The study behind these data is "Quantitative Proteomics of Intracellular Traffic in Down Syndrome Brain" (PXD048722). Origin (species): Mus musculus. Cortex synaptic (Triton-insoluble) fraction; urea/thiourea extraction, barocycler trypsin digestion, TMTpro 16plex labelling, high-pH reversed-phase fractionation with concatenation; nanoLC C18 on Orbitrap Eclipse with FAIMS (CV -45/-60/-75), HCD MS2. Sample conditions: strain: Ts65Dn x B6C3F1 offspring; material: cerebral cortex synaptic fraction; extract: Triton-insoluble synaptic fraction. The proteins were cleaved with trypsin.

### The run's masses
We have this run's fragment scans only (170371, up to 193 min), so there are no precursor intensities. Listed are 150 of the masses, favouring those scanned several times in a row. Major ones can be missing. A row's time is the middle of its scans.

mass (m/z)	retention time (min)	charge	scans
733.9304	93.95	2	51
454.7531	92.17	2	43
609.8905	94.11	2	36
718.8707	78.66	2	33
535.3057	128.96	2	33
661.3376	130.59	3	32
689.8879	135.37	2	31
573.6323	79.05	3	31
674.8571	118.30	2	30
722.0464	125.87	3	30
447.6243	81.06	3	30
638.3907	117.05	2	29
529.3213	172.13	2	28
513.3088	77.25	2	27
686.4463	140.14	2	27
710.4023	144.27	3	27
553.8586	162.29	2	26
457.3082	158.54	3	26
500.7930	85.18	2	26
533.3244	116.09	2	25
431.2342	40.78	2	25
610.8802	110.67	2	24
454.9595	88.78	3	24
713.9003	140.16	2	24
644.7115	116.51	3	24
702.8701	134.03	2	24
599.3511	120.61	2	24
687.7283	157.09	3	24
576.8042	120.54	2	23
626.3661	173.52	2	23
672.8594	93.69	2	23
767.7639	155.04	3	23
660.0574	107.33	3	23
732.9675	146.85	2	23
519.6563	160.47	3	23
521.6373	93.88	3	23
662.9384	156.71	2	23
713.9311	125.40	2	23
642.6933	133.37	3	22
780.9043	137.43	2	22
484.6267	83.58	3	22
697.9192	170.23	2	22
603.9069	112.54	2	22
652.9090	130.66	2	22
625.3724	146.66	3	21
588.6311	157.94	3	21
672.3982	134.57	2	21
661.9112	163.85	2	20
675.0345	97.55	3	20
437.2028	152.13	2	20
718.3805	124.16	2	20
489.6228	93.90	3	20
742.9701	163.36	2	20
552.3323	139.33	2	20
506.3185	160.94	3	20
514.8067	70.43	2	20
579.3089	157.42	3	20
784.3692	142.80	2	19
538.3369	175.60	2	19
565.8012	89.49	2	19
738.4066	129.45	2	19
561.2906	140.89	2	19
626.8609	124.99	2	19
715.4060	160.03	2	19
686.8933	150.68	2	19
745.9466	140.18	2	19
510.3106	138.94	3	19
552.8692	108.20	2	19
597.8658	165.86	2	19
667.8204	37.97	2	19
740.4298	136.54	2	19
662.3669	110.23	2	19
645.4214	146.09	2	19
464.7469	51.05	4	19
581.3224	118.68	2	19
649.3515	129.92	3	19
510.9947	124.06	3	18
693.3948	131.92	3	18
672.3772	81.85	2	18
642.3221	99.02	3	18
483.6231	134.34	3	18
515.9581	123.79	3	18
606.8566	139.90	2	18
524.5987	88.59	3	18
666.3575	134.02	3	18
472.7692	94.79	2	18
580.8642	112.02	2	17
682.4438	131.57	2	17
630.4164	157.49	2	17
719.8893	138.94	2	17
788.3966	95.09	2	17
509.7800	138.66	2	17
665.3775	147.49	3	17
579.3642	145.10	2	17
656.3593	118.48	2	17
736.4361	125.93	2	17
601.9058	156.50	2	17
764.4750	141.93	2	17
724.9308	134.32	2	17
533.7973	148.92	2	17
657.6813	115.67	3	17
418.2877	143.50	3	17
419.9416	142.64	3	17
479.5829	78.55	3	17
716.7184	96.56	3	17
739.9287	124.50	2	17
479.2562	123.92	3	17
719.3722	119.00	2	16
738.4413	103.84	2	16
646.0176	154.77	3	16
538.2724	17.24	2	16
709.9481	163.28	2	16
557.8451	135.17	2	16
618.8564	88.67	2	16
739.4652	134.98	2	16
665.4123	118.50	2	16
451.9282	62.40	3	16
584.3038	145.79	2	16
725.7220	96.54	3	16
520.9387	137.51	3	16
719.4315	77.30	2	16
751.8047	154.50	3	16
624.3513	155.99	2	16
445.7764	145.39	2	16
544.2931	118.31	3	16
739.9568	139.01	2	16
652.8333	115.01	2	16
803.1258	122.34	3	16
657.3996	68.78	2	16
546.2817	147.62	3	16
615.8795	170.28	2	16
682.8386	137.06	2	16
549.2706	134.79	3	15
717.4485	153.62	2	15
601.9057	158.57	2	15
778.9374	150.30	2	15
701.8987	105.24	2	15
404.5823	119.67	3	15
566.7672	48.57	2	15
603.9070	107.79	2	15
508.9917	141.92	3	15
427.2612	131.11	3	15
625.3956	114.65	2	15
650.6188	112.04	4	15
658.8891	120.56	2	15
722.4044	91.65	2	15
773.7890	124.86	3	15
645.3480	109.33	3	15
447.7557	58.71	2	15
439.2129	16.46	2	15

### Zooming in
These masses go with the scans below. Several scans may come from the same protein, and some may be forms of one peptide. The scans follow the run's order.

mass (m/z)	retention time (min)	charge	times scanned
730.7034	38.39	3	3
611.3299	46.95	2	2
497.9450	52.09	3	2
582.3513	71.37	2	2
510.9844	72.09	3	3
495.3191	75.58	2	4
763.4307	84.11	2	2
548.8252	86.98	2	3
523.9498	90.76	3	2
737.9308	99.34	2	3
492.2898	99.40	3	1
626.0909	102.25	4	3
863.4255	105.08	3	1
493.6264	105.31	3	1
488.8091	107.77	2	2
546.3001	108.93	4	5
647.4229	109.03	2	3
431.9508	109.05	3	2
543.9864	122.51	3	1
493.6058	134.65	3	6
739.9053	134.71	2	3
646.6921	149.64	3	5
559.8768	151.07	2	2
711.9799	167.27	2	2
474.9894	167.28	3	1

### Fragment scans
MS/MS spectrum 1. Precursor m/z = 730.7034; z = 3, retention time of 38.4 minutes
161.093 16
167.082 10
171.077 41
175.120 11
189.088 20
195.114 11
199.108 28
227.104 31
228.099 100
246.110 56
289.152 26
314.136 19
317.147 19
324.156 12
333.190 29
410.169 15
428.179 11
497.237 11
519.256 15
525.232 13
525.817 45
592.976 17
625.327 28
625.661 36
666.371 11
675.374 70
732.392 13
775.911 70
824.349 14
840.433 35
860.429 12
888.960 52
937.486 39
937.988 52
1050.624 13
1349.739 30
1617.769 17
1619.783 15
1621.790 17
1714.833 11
Peak assignments: y(1) 175.120 | y(3) 333.190 | y(5) 519.256 | y(7) 1050.624 | y(7)++ 525.817 | y(10) 1349.739 | y(10)++ 675.374 | y(11)++ 732.392 | y(12)++ 775.911 | y(13)++ 840.433 | y(14)++ 888.960 | y(15)++ 937.486 | b(2) 189.088 | b(3) 246.110 | b(4) 317.147 | y(10)-H2O++ 666.371 | b(2)-H2O 171.077 | b(3)-H2O 228.099 | b(9)-NH3 824.349 | a(2) 161.093 | a(4) 289.152 | PP internal 195.114 | PE-CO internal 199.108 | PE internal 227.104 | PES internal 314.136 | PPE internal 324.156 | PESN internal 428.179 | PPESN internal 525.232 | y(15)++ isotope 937.988
Best candidate: TSGAPPESNPSDVK[+304.2071]GEGTR
Estimated confidence: 99%

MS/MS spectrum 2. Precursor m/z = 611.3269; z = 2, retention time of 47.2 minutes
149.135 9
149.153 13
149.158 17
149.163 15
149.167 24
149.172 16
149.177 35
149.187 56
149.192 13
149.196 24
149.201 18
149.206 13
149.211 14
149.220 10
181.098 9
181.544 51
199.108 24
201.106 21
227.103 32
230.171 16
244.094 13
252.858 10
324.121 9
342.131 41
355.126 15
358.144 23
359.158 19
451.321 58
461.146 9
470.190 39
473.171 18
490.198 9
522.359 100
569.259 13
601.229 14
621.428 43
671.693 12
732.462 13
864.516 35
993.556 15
Peak assignments: y(1) 451.321 | y(2) 522.359 | y(3) 621.428 | y(5) 864.516 | y(6) 993.556 | b(3) 358.144 | b(4) 473.171 | b(5) 601.229 | y(4)-NH3 732.462 | a(2) 201.106 | PED-H2O internal 324.121 | PED internal 342.131 | PEDQ internal 470.190 | PEDQV internal 569.259
Best candidate: MPEDQVAK[+304.2071]
Estimated confidence: 99%

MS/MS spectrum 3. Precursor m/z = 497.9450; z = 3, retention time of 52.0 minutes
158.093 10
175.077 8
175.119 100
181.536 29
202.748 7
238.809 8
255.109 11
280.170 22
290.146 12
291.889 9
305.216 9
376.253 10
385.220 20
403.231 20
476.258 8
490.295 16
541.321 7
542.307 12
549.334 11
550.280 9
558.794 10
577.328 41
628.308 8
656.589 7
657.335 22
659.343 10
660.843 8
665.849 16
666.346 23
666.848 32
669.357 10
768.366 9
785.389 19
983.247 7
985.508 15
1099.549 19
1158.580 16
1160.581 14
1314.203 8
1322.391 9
Peak assignments: y(1) 175.119 | y(2) 290.146 | y(3) 403.231 | y(4)++ 280.170 | y(9)++ 558.794 | b(1) 376.253 | b(2) 490.295 | b(3) 577.328 | y(1)-NH3 158.093 | y(3)-H2O 385.220 | y(4)-H2O 541.321 | y(4)-NH3 542.307 | y(5)-NH3 657.335 | y(6)-NH3 785.389 | y(8)-NH3 985.508 | y(9)-NH3 1099.549 | y(9)-NH3++ 550.280 | a(3) 549.334 | whole tag 305.216
Best candidate: [+304.2071]-ANSLQDRIDR
Estimated confidence: 99%

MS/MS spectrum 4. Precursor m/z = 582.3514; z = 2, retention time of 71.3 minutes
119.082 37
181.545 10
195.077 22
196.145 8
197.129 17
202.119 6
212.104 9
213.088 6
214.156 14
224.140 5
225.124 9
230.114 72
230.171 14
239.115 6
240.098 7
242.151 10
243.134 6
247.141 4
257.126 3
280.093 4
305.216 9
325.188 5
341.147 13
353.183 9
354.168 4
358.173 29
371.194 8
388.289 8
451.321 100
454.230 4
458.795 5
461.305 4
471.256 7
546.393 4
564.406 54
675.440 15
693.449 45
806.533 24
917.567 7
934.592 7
Peak assignments: y(1) 451.321 | y(2) 564.406 | y(3) 693.449 | y(4) 806.533 | y(5) 934.592 | b(2) 230.114 | b(3) 358.173 | b(4) 471.256 | y(2)-H2O 546.393 | y(3)-H2O 675.440 | y(5)-NH3 917.567 | y(5)-H2O++ 458.795 | b(2)-H2O 212.104 | b(2)-NH3 213.088 | b(3)-NH3 341.147 | b(4)-NH3 454.230 | a(2) 202.119 | QL-CO internal 214.156 | LE-H2O internal 225.124 | QL internal 242.151 | LE internal 243.134 | QQ internal 257.126 | QLE-H2O internal 353.183 | QLE internal 371.194 | whole tag 305.216
Best candidate: TQQLELK[+304.2071]
Estimated confidence: 70%
Other possibilities: TQQLEIK[+304.2071] [25%]
These differ only by I and L, which have the same mass.

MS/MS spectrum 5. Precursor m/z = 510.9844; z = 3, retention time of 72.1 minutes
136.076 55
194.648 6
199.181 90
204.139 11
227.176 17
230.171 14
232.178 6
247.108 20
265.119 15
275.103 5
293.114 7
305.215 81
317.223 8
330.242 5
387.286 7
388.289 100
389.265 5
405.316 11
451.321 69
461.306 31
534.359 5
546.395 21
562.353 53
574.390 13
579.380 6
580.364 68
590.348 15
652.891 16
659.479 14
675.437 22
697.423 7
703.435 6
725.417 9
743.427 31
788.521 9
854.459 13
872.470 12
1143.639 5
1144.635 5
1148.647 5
Peak assignments: y(1) 451.321 | y(2) 580.364 | y(3) 743.427 | y(4) 872.470 | y(5)++ 652.891 | b(2) 227.176 | b(3) 659.479 | b(3)++ 330.242 | b(4) 788.521 | y(2)-H2O 562.353 | y(3)-H2O 725.417 | y(4)-H2O 854.459 | a(2) 199.181 | EY-CO internal 265.119 | EY-H2O internal 275.103 | EY internal 293.114 | LK[+304.2071] internal 546.395 | LK[+304.2071]E internal 675.437 | imm(Y) 136.076 | whole tag 305.215
Best candidate: LLK[+304.2071]EYEK[+304.2071]
Estimated confidence: 99%

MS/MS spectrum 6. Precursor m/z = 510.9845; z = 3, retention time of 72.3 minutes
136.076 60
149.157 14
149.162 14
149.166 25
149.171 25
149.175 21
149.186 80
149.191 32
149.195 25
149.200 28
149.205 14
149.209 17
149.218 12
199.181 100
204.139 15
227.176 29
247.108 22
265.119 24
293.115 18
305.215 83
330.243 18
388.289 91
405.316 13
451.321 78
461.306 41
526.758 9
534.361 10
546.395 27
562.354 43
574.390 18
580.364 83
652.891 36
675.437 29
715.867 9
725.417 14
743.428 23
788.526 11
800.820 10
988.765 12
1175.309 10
The same precursor as scan 5 and at about the same time. The peaks in common include scan 5's b(2), b(3)++, b(4), y(1), y(2), y(3) and y(5)++.
Peak assignments: y(1) 451.321 | y(2) 580.364 | y(3) 743.428 | y(5)++ 652.891 | b(2) 227.176 | b(3)++ 330.243 | b(4) 788.526 | y(2)-H2O 562.354 | y(3)-H2O 725.417 | a(2) 199.181 | LK[+304.2071]E internal 675.437 | imm(Y) 136.076 | whole tag 305.215
Best candidate: LLK[+304.2071]EYEK[+304.2071]
Estimated confidence: 99%

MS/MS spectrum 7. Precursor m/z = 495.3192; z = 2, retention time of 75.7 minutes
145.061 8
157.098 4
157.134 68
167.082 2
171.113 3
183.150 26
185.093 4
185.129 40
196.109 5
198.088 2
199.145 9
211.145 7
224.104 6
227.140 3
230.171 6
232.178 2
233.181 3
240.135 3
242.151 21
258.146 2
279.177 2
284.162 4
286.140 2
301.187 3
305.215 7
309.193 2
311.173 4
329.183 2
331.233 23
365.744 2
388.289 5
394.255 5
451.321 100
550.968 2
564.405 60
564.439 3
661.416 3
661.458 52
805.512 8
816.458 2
Peak assignments: y(1) 451.321 | y(2) 564.405 | y(3) 661.458 | y(5) 805.512 | b(2) 185.129 | b(3) 242.151 | b(4) 329.183 | y(4)-H2O++ 365.744 | y(5)-H2O++ 394.255 | b(4)-H2O 311.173 | a(2) 157.134 | a(4) 301.187 | GS internal 145.061 | SP-CO internal 157.098 | SP-H2O internal 167.082 | LG internal 171.113 | PL-CO internal 183.150 | SP internal 185.093 | PL internal 211.145 | LGS-H2O internal 240.135 | LGS internal 258.146 | whole tag 305.215
Best candidate: ALGSPLK[+304.2071]
Estimated confidence: 95%

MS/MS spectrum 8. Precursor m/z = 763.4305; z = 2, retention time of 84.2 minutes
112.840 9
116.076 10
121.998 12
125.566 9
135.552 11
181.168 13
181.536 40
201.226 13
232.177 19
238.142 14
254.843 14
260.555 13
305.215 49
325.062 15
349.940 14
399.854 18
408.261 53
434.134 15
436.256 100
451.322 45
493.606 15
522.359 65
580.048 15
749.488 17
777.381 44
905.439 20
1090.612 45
Against scan 2, the neutral mass is about 304.21 Da heavier. Recurring here: that scan's y(1) and y(2). Shifted by that mass: scan 2's b(4) to 777.381, b(5) to 905.439.
Peak assignments: y(1) 451.322 | y(2) 522.359 | y(4) 749.488 | y(7) 1090.612 | b(1) 436.256 | b(4) 777.381 | b(5) 905.439 | a(1) 408.261 | whole tag 305.215
Best candidate: [+304.2071]-MPEDQVAK[+304.2071]
Estimated confidence: 99%

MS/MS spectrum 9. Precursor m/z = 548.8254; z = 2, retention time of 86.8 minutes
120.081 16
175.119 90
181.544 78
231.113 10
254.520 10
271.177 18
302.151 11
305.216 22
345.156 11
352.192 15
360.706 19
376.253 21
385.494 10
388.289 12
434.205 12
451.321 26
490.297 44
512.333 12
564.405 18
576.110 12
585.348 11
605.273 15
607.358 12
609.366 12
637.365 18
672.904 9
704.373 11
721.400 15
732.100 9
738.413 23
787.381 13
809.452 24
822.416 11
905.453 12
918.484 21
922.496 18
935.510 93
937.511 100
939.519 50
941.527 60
Peak assignments: y(1) 175.119 | y(5) 607.358 | y(6) 721.400 | b(1) 376.253 | b(2) 490.297 | b(3) 637.365 | b(4) 738.413 | b(5) 809.452 | y(2)-NH3 271.177 | y(6)-NH3 704.373 | a(3) 609.366 | NFTA internal 434.205 | imm(F) 120.081 | whole tag 305.216
Best candidate: [+304.2071]-ANFTAIR
Estimated confidence: 99%

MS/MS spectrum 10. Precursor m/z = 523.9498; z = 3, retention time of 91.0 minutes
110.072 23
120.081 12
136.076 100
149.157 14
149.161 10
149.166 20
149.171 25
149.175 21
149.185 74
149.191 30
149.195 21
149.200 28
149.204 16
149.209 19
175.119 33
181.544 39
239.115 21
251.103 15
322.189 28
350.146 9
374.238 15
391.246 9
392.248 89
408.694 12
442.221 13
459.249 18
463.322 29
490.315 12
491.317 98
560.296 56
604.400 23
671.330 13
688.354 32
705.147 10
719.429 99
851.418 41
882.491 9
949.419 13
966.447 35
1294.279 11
Peak assignments: y(1) 175.119 | y(2) 322.189 | y(3) 459.249 | y(4) 560.296 | y(5) 688.354 | y(6) 851.418 | y(7) 966.447 | b(1) 392.248 | b(2) 491.317 | b(3) 604.400 | b(4) 719.429 | b(5) 882.491 | y(3)-NH3 442.221 | y(5)-NH3 671.330 | y(7)-NH3 949.419 | a(2) 463.322 | TH internal 239.115 | imm(H) 110.072 | imm(F) 120.081 | imm(Y) 136.076
Best candidate: [+304.2071]-SVIDYQTHFR
Estimated confidence: 99%

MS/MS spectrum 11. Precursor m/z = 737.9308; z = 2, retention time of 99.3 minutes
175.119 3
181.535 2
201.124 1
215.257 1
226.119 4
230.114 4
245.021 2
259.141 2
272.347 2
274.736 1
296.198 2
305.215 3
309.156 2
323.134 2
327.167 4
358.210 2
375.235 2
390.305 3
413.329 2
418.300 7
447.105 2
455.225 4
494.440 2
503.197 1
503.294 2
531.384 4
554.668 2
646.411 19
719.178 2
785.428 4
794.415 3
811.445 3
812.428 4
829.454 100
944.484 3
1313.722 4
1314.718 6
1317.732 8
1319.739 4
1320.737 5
Peak assignments: y(1) 175.119 | y(3) 375.235 | y(4) 503.294 | y(7) 829.454 | y(8) 944.484 | b(1) 418.300 | b(2) 531.384 | b(3) 646.411 | y(2)-NH3 259.141 | y(3)-NH3 358.210 | y(7)-H2O 811.445 | y(7)-NH3 812.428 | a(1) 390.305 | VT internal 201.124 | PQ internal 226.119 | QT internal 230.114 | PQT-H2O internal 309.156 | PQT internal 327.167 | PQTQ internal 455.225 | whole tag 305.215
Best candidate: [+304.2071]-LIDPQTQVTR
Estimated confidence: 99%

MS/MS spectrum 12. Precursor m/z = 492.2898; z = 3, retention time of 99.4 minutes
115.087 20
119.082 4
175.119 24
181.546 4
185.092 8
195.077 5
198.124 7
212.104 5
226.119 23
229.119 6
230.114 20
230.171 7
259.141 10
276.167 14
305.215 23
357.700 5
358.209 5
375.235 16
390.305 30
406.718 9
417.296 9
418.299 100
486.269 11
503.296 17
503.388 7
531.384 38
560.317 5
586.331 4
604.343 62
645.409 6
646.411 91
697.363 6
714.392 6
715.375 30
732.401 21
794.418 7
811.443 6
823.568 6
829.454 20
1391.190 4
Same neutral mass as scan 11, in a different charge state and at about the same time. Shared peaks include scan 11's b(1), b(2), b(3), y(1), y(3), y(4) and y(7).
Peak assignments: y(1) 175.119 | y(2) 276.167 | y(3) 375.235 | y(4) 503.296 | y(5) 604.343 | y(6) 732.401 | y(7) 829.454 | b(1) 418.299 | b(2) 531.384 | b(3) 646.411 | y(2)-NH3 259.141 | y(3)-NH3 358.209 | y(4)-NH3 486.269 | y(5)-H2O 586.331 | y(6)-H2O 714.392 | y(6)-NH3 715.375 | y(6)-H2O++ 357.700 | y(7)-H2O 811.443 | y(7)-NH3++ 406.718 | a(1) 390.305 | a(2) 503.388 | PQ-CO internal 198.124 | QT-H2O internal 212.104 | PQ internal 226.119 | ID internal 229.119 | QT internal 230.114 | whole tag 305.215
Best candidate: [+304.2071]-LIDPQTQVTR
Estimated confidence: 99%

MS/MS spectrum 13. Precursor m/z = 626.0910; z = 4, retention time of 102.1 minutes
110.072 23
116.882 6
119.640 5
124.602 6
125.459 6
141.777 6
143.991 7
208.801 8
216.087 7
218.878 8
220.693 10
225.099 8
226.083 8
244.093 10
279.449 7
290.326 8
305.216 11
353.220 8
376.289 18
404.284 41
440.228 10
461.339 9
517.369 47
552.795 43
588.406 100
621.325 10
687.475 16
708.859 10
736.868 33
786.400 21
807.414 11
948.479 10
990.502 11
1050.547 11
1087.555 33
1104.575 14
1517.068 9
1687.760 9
Peak assignments: y(6) 807.414 | y(9) 1104.575 | y(9)++ 552.795 | y(10)++ 621.325 | y(13)++ 736.868 | y(14)++ 786.400 | b(1) 404.284 | b(2) 517.369 | b(3) 588.406 | b(4) 687.475 | y(8)-NH3 990.502 | y(9)-NH3 1087.555 | y(17)-H2O++ 948.479 | a(1) 376.289 | SH internal 225.099 | NE-H2O internal 226.083 | NE internal 244.093 | imm(H) 110.072 | whole tag 305.216
Best candidate: [+304.2071]-VIAVNEVGSSHPSLPSERYR
Estimated confidence: 90%

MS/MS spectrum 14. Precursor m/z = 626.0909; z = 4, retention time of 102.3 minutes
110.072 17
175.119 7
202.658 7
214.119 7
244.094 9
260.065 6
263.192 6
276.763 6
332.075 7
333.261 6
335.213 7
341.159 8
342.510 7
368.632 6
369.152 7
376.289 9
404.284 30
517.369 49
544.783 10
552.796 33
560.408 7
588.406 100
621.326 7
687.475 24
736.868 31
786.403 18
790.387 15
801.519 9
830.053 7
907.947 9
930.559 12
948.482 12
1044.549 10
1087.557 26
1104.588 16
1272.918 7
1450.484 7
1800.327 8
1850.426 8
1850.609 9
The same precursor as scan 13 and at about the same time. Recurring here: scan 13's b(2), b(3), b(4), y(9), y(9)++, y(10)++, y(13)++ and y(14)++.
Peak assignments: y(1) 175.119 | y(9) 1104.588 | y(9)++ 552.796 | y(10)++ 621.326 | y(13)++ 736.868 | y(14)++ 786.403 | y(16)++ 907.947 | b(1) 404.284 | b(2) 517.369 | b(3) 588.406 | b(4) 687.475 | b(5) 801.519 | b(6) 930.559 | y(6)-NH3 790.387 | y(9)-NH3 1087.557 | y(17)-H2O++ 948.482 | a(1) 376.289 | a(3) 560.408 | VN internal 214.119 | NE internal 244.094 | GSSH internal 369.152 | imm(H) 110.072
Best candidate: [+304.2071]-VIAVNEVGSSHPSLPSERYR
Estimated confidence: 99%

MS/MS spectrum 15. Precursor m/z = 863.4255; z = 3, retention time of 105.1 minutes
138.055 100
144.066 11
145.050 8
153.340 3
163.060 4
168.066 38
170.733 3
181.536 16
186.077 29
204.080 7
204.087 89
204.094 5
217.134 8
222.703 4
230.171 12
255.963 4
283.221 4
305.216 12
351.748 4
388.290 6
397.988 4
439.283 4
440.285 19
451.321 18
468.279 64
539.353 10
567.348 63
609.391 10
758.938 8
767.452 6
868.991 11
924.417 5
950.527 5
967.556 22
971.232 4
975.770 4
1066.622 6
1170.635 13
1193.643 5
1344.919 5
Peak assignments: y(1) 451.321 | y(3) 609.391 | y(6) 967.556 | y(7) 1066.622 | b(1) 468.279 | b(2) 567.348 | y(6)-NH3 950.527 | a(1) 440.285 | a(2) 539.353 | HexNAc fragment 138.055 | HexNAc fragment 144.066 | HexNAc-2H2O 168.066 | HexNAc-H2O 186.077 | HexNAc 204.087 | Y0++ 767.452 | Y1++ 868.991 | whole tag 305.216
Best candidate: [+304.2071]-YVPFN[+1054.3700]GTK[+304.2071]
Estimated confidence: 90%

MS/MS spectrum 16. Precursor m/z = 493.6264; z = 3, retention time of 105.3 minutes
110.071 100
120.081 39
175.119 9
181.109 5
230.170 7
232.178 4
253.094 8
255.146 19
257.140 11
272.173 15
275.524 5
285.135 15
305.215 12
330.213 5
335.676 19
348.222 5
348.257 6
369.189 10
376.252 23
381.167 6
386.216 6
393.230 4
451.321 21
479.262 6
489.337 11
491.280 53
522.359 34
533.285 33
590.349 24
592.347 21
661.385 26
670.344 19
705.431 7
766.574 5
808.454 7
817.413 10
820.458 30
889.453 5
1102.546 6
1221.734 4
Peak assignments: y(1) 451.321 | y(2) 522.359 | y(3)++ 330.213 | b(1) 376.252 | b(2) 489.337 | b(3) 592.347 | b(4) 705.431 | b(5) 820.458 | b(6)++ 479.262 | a(1) 348.257 | DH internal 253.094 | imm(H) 110.071 | whole tag 305.215
Best candidate: [+304.2071]-AICLDHAK[+304.2071]
Estimated confidence: 99%
Probably co-isolated: [+304.2071]-ADVAFHFNPR/3 at m/z 493.27, with y(1) 175.119 | y(2) 272.173 | y(3) 386.216 | b(2) 491.280 | y(4) 533.285 | b(3) 590.349 | b(4) 661.385 | y(5) 670.344 | b(5) 808.454 | y(6) 817.413 | y(9) 1102.546

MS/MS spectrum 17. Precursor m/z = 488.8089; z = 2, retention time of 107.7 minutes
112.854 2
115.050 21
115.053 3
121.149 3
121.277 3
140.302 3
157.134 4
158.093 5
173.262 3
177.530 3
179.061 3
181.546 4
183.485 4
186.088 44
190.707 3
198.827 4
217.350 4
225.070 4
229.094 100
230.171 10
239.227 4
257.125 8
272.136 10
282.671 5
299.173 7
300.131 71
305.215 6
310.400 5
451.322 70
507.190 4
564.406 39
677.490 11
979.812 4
Peak assignments: y(1) 451.322 | y(2) 564.406 | y(3) 677.490 | b(2) 115.050 | b(3) 186.088 | b(4) 300.131 | a(3) 158.093 | a(4) 272.136 | ANL internal 299.173 | whole tag 305.215
Best candidate: GGANLIK[+304.2071]
Estimated confidence: 95%

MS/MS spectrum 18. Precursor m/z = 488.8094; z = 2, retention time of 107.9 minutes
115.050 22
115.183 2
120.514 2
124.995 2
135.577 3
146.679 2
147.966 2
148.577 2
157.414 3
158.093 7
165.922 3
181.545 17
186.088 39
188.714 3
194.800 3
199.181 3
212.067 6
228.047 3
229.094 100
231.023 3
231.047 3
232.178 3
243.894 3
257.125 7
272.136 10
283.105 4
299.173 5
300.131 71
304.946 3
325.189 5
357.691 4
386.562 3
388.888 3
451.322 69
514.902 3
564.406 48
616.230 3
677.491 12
The same precursor as scan 17 and at about the same time. The peaks in common include scan 17's b(2), b(3), b(4), y(1), y(2) and y(3).
Peak assignments: y(1) 451.322 | y(2) 564.406 | y(3) 677.491 | b(2) 115.050 | b(3) 186.088 | b(4) 300.131 | b(4)-NH3 283.105 | a(3) 158.093 | a(4) 272.136 | ANL internal 299.173
Best candidate: GGANLIK[+304.2071]
Estimated confidence: 95%

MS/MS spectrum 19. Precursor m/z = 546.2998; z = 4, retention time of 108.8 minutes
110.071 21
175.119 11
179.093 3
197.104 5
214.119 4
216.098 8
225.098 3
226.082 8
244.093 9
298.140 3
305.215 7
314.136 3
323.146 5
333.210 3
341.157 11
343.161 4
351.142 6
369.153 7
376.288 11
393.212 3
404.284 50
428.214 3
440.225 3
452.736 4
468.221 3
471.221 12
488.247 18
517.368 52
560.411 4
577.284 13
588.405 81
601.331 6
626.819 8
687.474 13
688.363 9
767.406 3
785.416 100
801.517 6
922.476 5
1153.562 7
Relative to scan 14, this peptide measures about 319.16 Da lighter. Shared peaks include scan 14's b(1), b(2), b(3), b(4), b(5) and y(1). Shifted by that mass, divided by the ion's charge: scan 14's y(9) to 785.416 (y(7) here), y(9)++ to 393.212 (y(7)++ here), y(13)++ to 577.284 (y(11)++ here), y(14)++ to 626.819 (y(12)++ here).
Peak assignments: y(1) 175.119 | y(4) 488.247 | y(5) 601.331 | y(6) 688.363 | y(7) 785.416 | y(7)++ 393.212 | y(8) 922.476 | y(11) 1153.562 | y(11)++ 577.284 | y(12)++ 626.819 | b(1) 404.284 | b(2) 517.368 | b(3) 588.405 | b(4) 687.474 | b(5) 801.517 | y(4)-NH3 471.221 | y(7)-H2O 767.406 | y(8)-H2O++ 452.736 | a(1) 376.288 | a(3) 560.411 | SH-CO internal 197.104 | VN internal 214.119 | NE-CO internal 216.098 | SH internal 225.098 | NE-H2O internal 226.082 | NE internal 244.093 | PSE internal 314.136 | VNE internal 343.161 | GSSH internal 369.153 | imm(H) 110.071 | whole tag 305.215
Best candidate: [+304.2071]-VIAVNEVGSSHPSLPSER
Estimated confidence: 99%

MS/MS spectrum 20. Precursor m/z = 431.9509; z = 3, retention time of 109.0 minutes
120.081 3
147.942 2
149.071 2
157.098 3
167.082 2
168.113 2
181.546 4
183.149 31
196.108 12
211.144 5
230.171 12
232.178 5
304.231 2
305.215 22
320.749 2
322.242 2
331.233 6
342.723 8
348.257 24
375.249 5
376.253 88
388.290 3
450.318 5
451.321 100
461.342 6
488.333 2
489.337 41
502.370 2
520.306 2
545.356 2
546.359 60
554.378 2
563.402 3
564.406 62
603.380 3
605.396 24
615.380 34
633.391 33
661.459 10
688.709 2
Relative to scan 7, the neutral mass is about 304.21 Da heavier. The peaks in common include scan 7's y(1), y(2) and y(3). Shifted by that mass: scan 7's b(2) to 489.337, b(3) to 546.359, b(4) to 633.391.
Peak assignments: y(1) 451.321 | y(2) 564.406 | y(3) 661.459 | y(3)++ 331.233 | b(1) 376.253 | b(2) 489.337 | b(3) 546.359 | b(4) 633.391 | b(4)-H2O 615.380 | a(1) 348.257 | a(2) 461.342 | a(4) 605.396 | PL-CO internal 183.149 | PL internal 211.144 | whole tag 305.215
Best candidate: [+304.2071]-ALGSPLK[+304.2071]
Estimated confidence: 98%

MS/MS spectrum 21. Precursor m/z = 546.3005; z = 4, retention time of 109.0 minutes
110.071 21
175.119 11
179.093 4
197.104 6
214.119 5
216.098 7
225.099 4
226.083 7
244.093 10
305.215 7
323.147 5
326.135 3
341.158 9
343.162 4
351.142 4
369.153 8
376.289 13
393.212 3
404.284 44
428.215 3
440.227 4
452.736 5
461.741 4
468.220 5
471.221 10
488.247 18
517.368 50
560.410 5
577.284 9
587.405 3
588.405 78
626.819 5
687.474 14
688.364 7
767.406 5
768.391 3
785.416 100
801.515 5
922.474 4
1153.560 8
Same precursor as scan 19 and at about the same time. Recurring here: scan 19's y(4), y(6), y(7), y(7)++, y(8), y(11), y(11)++ and y(12)++.
Peak assignments: y(1) 175.119 | y(4) 488.247 | y(6) 688.364 | y(7) 785.416 | y(7)++ 393.212 | y(8) 922.474 | y(8)++ 461.741 | y(11) 1153.560 | y(11)++ 577.284 | y(12)++ 626.819 | b(1) 404.284 | b(2) 517.368 | b(3) 588.405 | b(4) 687.474 | b(5) 801.515 | y(4)-NH3 471.221 | y(7)-H2O 767.406 | y(7)-NH3 768.391 | y(8)-H2O++ 452.736 | a(1) 376.289 | a(3) 560.410 | SH-CO internal 197.104 | VN internal 214.119 | NE-CO internal 216.098 | SH internal 225.099 | NE-H2O internal 226.083 | NE internal 244.093 | VNE internal 343.162 | GSSH internal 369.153 | imm(H) 110.071 | whole tag 305.215
Best candidate: [+304.2071]-VIAVNEVGSSHPSLPSER
Estimated confidence: 99%

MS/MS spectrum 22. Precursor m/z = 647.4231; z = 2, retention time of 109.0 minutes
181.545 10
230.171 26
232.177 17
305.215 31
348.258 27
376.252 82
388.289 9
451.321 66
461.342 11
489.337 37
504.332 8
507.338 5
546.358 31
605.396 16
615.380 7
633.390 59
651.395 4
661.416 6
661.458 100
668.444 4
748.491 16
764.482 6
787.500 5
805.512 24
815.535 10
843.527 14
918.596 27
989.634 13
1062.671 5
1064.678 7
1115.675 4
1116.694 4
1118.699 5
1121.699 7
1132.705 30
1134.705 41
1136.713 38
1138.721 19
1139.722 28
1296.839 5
The same neutral mass as scan 20, at another charge and at about the same time. Recurring here: scan 20's b(1), b(2), b(3), b(4), y(1) and y(3).
Peak assignments: y(1) 451.321 | y(3) 661.458 | y(4) 748.491 | y(5) 805.512 | y(6) 918.596 | b(1) 376.252 | b(2) 489.337 | b(3) 546.358 | b(4) 633.390 | b(6) 843.527 | y(5)-H2O 787.500 | b(4)-H2O 615.380 | a(1) 348.258 | a(2) 461.342 | a(4) 605.396 | a(6) 815.535 | whole tag 305.215
Best candidate: [+304.2071]-ALGSPLK[+304.2071]
Estimated confidence: 98%

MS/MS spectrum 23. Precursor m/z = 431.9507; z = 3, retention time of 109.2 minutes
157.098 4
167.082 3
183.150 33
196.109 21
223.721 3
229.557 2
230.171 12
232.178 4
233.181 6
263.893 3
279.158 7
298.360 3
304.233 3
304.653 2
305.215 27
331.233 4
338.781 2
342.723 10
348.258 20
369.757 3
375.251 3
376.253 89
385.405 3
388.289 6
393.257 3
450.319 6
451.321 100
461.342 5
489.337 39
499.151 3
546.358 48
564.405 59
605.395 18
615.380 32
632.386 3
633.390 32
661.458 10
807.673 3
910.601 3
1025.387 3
Same precursor as scan 20 and at about the same time. The peaks in common include scan 20's b(1), b(2), b(3), b(4), y(1), y(2), y(3) and y(3)++.
Peak assignments: y(1) 451.321 | y(2) 564.405 | y(3) 661.458 | y(3)++ 331.233 | b(1) 376.253 | b(2) 489.337 | b(3) 546.358 | b(4) 633.390 | b(4)-H2O 615.380 | a(1) 348.258 | a(2) 461.342 | a(4) 605.395 | whole tag 305.215
Best candidate: [+304.2071]-ALGSPLK[+304.2071]
Estimated confidence: 98%

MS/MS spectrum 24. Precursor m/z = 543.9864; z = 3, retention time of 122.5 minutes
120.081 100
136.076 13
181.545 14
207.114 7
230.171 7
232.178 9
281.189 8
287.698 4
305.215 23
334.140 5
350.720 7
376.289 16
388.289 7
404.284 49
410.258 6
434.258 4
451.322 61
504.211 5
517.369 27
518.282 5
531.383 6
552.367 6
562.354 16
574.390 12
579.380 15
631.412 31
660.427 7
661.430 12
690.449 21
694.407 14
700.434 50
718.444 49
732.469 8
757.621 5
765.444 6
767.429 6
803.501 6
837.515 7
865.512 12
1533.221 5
Peak assignments: y(1) 451.322 | y(2) 579.380 | y(3) 694.407 | y(4) 765.444 | b(1) 404.284 | b(2) 517.369 | b(3) 574.390 | b(4) 631.412 | b(5) 718.444 | b(6) 865.512 | y(2)-NH3 562.354 | b(5)-H2O 700.434 | a(1) 376.289 | a(5) 690.449 | a(6) 837.515 | FAD internal 334.140 | imm(F) 120.081 | whole tag 305.215
Best candidate: [+304.2071]-VLGGSFADQK[+304.2071]
Estimated confidence: 99%

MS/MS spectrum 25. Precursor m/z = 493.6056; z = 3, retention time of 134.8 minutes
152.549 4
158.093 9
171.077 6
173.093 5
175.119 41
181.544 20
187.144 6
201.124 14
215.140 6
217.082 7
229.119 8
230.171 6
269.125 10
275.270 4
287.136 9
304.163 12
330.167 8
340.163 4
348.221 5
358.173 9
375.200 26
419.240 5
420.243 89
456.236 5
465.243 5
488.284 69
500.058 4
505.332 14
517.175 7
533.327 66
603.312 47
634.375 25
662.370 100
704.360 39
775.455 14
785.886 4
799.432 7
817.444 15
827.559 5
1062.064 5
Peak assignments: y(1) 175.119 | y(2) 304.163 | y(3) 375.200 | y(4) 488.284 | y(5) 603.312 | y(6) 704.360 | y(7) 817.444 | b(1) 420.243 | b(2) 533.327 | b(3) 662.370 | b(4) 775.455 | y(1)-NH3 158.093 | y(2)-NH3 287.136 | y(3)-NH3 358.173 | y(7)-H2O 799.432 | a(2) 505.332 | a(3) 634.375 | LT-CO internal 187.144 | DL-CO internal 201.124 | LT internal 215.140 | TD internal 217.082 | DL internal 229.119 | LTD internal 330.167
Best candidate: [+304.2071]-DLELTDLAER
Estimated confidence: 99%

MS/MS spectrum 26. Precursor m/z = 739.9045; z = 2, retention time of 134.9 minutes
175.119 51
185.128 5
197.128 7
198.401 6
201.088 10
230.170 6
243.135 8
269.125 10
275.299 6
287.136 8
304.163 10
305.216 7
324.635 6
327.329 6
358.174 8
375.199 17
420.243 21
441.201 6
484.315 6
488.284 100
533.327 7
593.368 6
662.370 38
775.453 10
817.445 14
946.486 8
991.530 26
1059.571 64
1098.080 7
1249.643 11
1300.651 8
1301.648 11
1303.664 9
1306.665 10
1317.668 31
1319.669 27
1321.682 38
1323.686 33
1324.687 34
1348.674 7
Same neutral mass as scan 25, at another charge and at about the same time. Recurring here: scan 25's b(2), b(3), b(4), y(1), y(2), y(3), y(4) and y(7).
Peak assignments: y(1) 175.119 | y(2) 304.163 | y(3) 375.199 | y(4) 488.284 | y(7) 817.445 | y(8) 946.486 | y(9) 1059.571 | b(1) 420.243 | b(2) 533.327 | b(3) 662.370 | b(4) 775.453 | b(6) 991.530 | y(2)-NH3 287.136 | y(3)-NH3 358.174 | LA internal 185.128 | AE internal 201.088 | LE internal 243.135 | whole tag 305.216
Best candidate: [+304.2071]-DLELTDLAER
Estimated confidence: 99%

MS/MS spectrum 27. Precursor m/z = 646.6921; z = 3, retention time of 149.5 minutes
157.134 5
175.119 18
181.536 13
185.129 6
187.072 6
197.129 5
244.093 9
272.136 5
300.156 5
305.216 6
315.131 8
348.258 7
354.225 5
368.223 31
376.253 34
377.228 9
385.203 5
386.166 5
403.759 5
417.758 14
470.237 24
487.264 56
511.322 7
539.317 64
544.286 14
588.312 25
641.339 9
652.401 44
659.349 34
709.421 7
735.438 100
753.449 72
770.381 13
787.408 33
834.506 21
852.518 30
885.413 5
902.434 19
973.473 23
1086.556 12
Peak assignments: y(1) 175.119 | y(4) 487.264 | y(5) 588.312 | y(6) 659.349 | y(7) 787.408 | y(8) 902.434 | y(9) 973.473 | y(10) 1086.556 | b(1) 376.253 | b(2) 539.317 | b(3) 652.401 | b(4) 753.449 | b(5) 852.518 | y(2)-NH3 272.136 | y(4)-NH3 470.237 | y(6)-H2O 641.339 | y(7)-NH3 770.381 | y(7)-H2O++ 385.203 | y(8)-NH3 885.413 | b(4)-H2O 735.438 | b(5)-H2O 834.506 | a(1) 348.258 | a(2) 511.322 | LA-CO internal 157.134 | LA internal 185.129 | AD internal 187.072 | DQ internal 244.093 | LAD internal 300.156 | ADQ internal 315.131 | ADQA internal 386.166 | whole tag 305.216
Best candidate: [+304.2071]-AYLTVLADQATPTNR
Estimated confidence: 99%

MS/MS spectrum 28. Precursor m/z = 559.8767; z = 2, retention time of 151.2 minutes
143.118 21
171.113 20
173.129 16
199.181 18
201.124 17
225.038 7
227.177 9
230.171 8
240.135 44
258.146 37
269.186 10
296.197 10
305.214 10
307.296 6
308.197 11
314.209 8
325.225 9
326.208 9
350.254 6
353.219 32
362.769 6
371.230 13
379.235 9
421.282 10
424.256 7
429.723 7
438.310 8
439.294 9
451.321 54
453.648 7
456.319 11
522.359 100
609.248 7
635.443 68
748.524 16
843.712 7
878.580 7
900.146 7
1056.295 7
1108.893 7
Peak assignments: y(1) 451.321 | y(2) 522.359 | y(3) 635.443 | y(4) 748.524 | b(2) 171.113 | b(3) 258.146 | b(4) 371.230 | b(3)-H2O 240.135 | b(4)-H2O 353.219 | a(2) 143.118 | LS-CO internal 173.129 | LL-CO internal 199.181 | LS internal 201.124 | LL internal 227.177 | LSL-H2O internal 296.197 | LSL internal 314.209 | whole tag 305.214
Best candidate: GLSLLLAK[+304.2071]
Estimated confidence: 99%

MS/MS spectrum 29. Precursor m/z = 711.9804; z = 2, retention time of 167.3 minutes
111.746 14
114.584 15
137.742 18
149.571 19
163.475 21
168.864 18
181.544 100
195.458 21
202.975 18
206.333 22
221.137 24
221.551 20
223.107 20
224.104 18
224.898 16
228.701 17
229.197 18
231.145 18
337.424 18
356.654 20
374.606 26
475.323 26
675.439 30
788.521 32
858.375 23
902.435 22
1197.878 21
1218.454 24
Peak assignments: b(2) 475.323 | b(4) 675.439 | b(5) 788.521
Best candidate: [+304.2071]-GLSLLLAK[+304.2071]
Estimated confidence: 90%

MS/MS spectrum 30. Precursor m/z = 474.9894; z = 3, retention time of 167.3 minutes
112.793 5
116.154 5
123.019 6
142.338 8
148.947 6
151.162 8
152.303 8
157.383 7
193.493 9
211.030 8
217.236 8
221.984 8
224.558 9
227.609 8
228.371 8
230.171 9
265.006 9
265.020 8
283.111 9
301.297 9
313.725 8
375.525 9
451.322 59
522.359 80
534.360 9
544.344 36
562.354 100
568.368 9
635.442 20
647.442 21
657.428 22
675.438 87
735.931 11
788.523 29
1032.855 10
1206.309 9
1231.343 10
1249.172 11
Compared with scan 28, the neutral mass is about 304.21 Da heavier. Recurring here: that scan's y(1), y(2) and y(3). Moved by the same mass: scan 28's b(3) to 562.354, b(4) to 675.438.
Peak assignments: y(1) 451.322 | y(2) 522.359 | y(3) 635.442 | b(3) 562.354 | b(4) 675.438 | b(5) 788.523 | b(3)-H2O 544.344 | b(4)-H2O 657.428 | a(3) 534.360 | a(4) 647.442
Best candidate: [+304.2071]-GLSLLLAK[+304.2071]
Estimated confidence: 98%

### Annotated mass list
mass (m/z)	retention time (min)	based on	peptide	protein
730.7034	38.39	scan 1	TSGAPPESNPSDVK[+304.2071]GEGTR	Nfasc
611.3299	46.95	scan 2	MPEDQVAK[+304.2071]	Nfasc
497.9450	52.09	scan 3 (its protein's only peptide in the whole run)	[+304.2071]-ANSLQDRIDR	Wasf3 (rests on one peptide)
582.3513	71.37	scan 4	TQQLELK[+304.2071] (I or L uncertain)	Map7d2 (or a close relative)
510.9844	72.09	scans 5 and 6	LLK[+304.2071]EYEK[+304.2071]	Appl1
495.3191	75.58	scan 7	ALGSPLK[+304.2071]	Map7d2
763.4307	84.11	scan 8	[+304.2071]-MPEDQVAK[+304.2071]	Nfasc
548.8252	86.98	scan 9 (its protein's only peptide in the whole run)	[+304.2071]-ANFTAIR	Gosr1 (rests on one peptide)
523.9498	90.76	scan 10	[+304.2071]-SVIDYQTHFR	Tmed7
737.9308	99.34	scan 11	[+304.2071]-LIDPQTQVTR	Appl1
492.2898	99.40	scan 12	[+304.2071]-LIDPQTQVTR	Appl1
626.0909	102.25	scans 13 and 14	[+304.2071]-VIAVNEVGSSHPSLPSERYR	Nfasc
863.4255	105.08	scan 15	[+304.2071]-YVPFN[+1054.3700]GTK[+304.2071]	Nfasc
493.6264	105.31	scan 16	[+304.2071]-AICLDHAK[+304.2071]	Usp9x
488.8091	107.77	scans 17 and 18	GGANLIK[+304.2071]	Usp9x
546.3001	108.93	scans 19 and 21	[+304.2071]-VIAVNEVGSSHPSLPSER	Nfasc
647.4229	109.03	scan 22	[+304.2071]-ALGSPLK[+304.2071]	Map7d2
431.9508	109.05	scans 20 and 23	[+304.2071]-ALGSPLK[+304.2071]	Map7d2
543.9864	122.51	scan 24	[+304.2071]-VLGGSFADQK[+304.2071]	Usp9x (or a close relative)
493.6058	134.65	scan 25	[+304.2071]-DLELTDLAER	Nfasc
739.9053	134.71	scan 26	[+304.2071]-DLELTDLAER	Nfasc
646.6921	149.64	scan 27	[+304.2071]-AYLTVLADQATPTNR	Nfasc
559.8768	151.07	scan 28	GLSLLLAK[+304.2071]	Map7d2
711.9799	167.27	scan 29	[+304.2071]-GLSLLLAK[+304.2071]	Map7d2
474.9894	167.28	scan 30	[+304.2071]-GLSLLLAK[+304.2071]	Map7d2

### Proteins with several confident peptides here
- Scans 1, 2, 8, 13, 14, 15, 19, 21, 25, 26 and 27: 7 peptides of Neurofascin (Nfasc, Q810U3). These scans cover residues 527-534, 605-619, 633-642, 702-740 and 862-869 of its 1240 residues.
- Scans 4, 7, 20, 22, 23, 28, 29 and 30: 3 peptides of MAP7 domain-containing protein 2 (Map7d2, A2AG50). These scans cover residues 41-48, 160-166 and 252-258 of its 781 residues. 1 of the peptides could also come from a close relative.
- Scans 5, 6, 11 and 12: 2 peptides of DCC-interacting protein 13-alpha (Appl1, Q8K3H0). These scans cover residues 64-70 and 553-562 of its 707 residues.
- Scans 16, 17, 18 and 24: 3 peptides of Ubiquitin carboxyl-terminal hydrolase 9X (Usp9x, P70398). These scans cover residues 1059-1066, 1454-1460 and 1713-1722 of its 2559 residues. 1 of the peptides could also come from a close relative.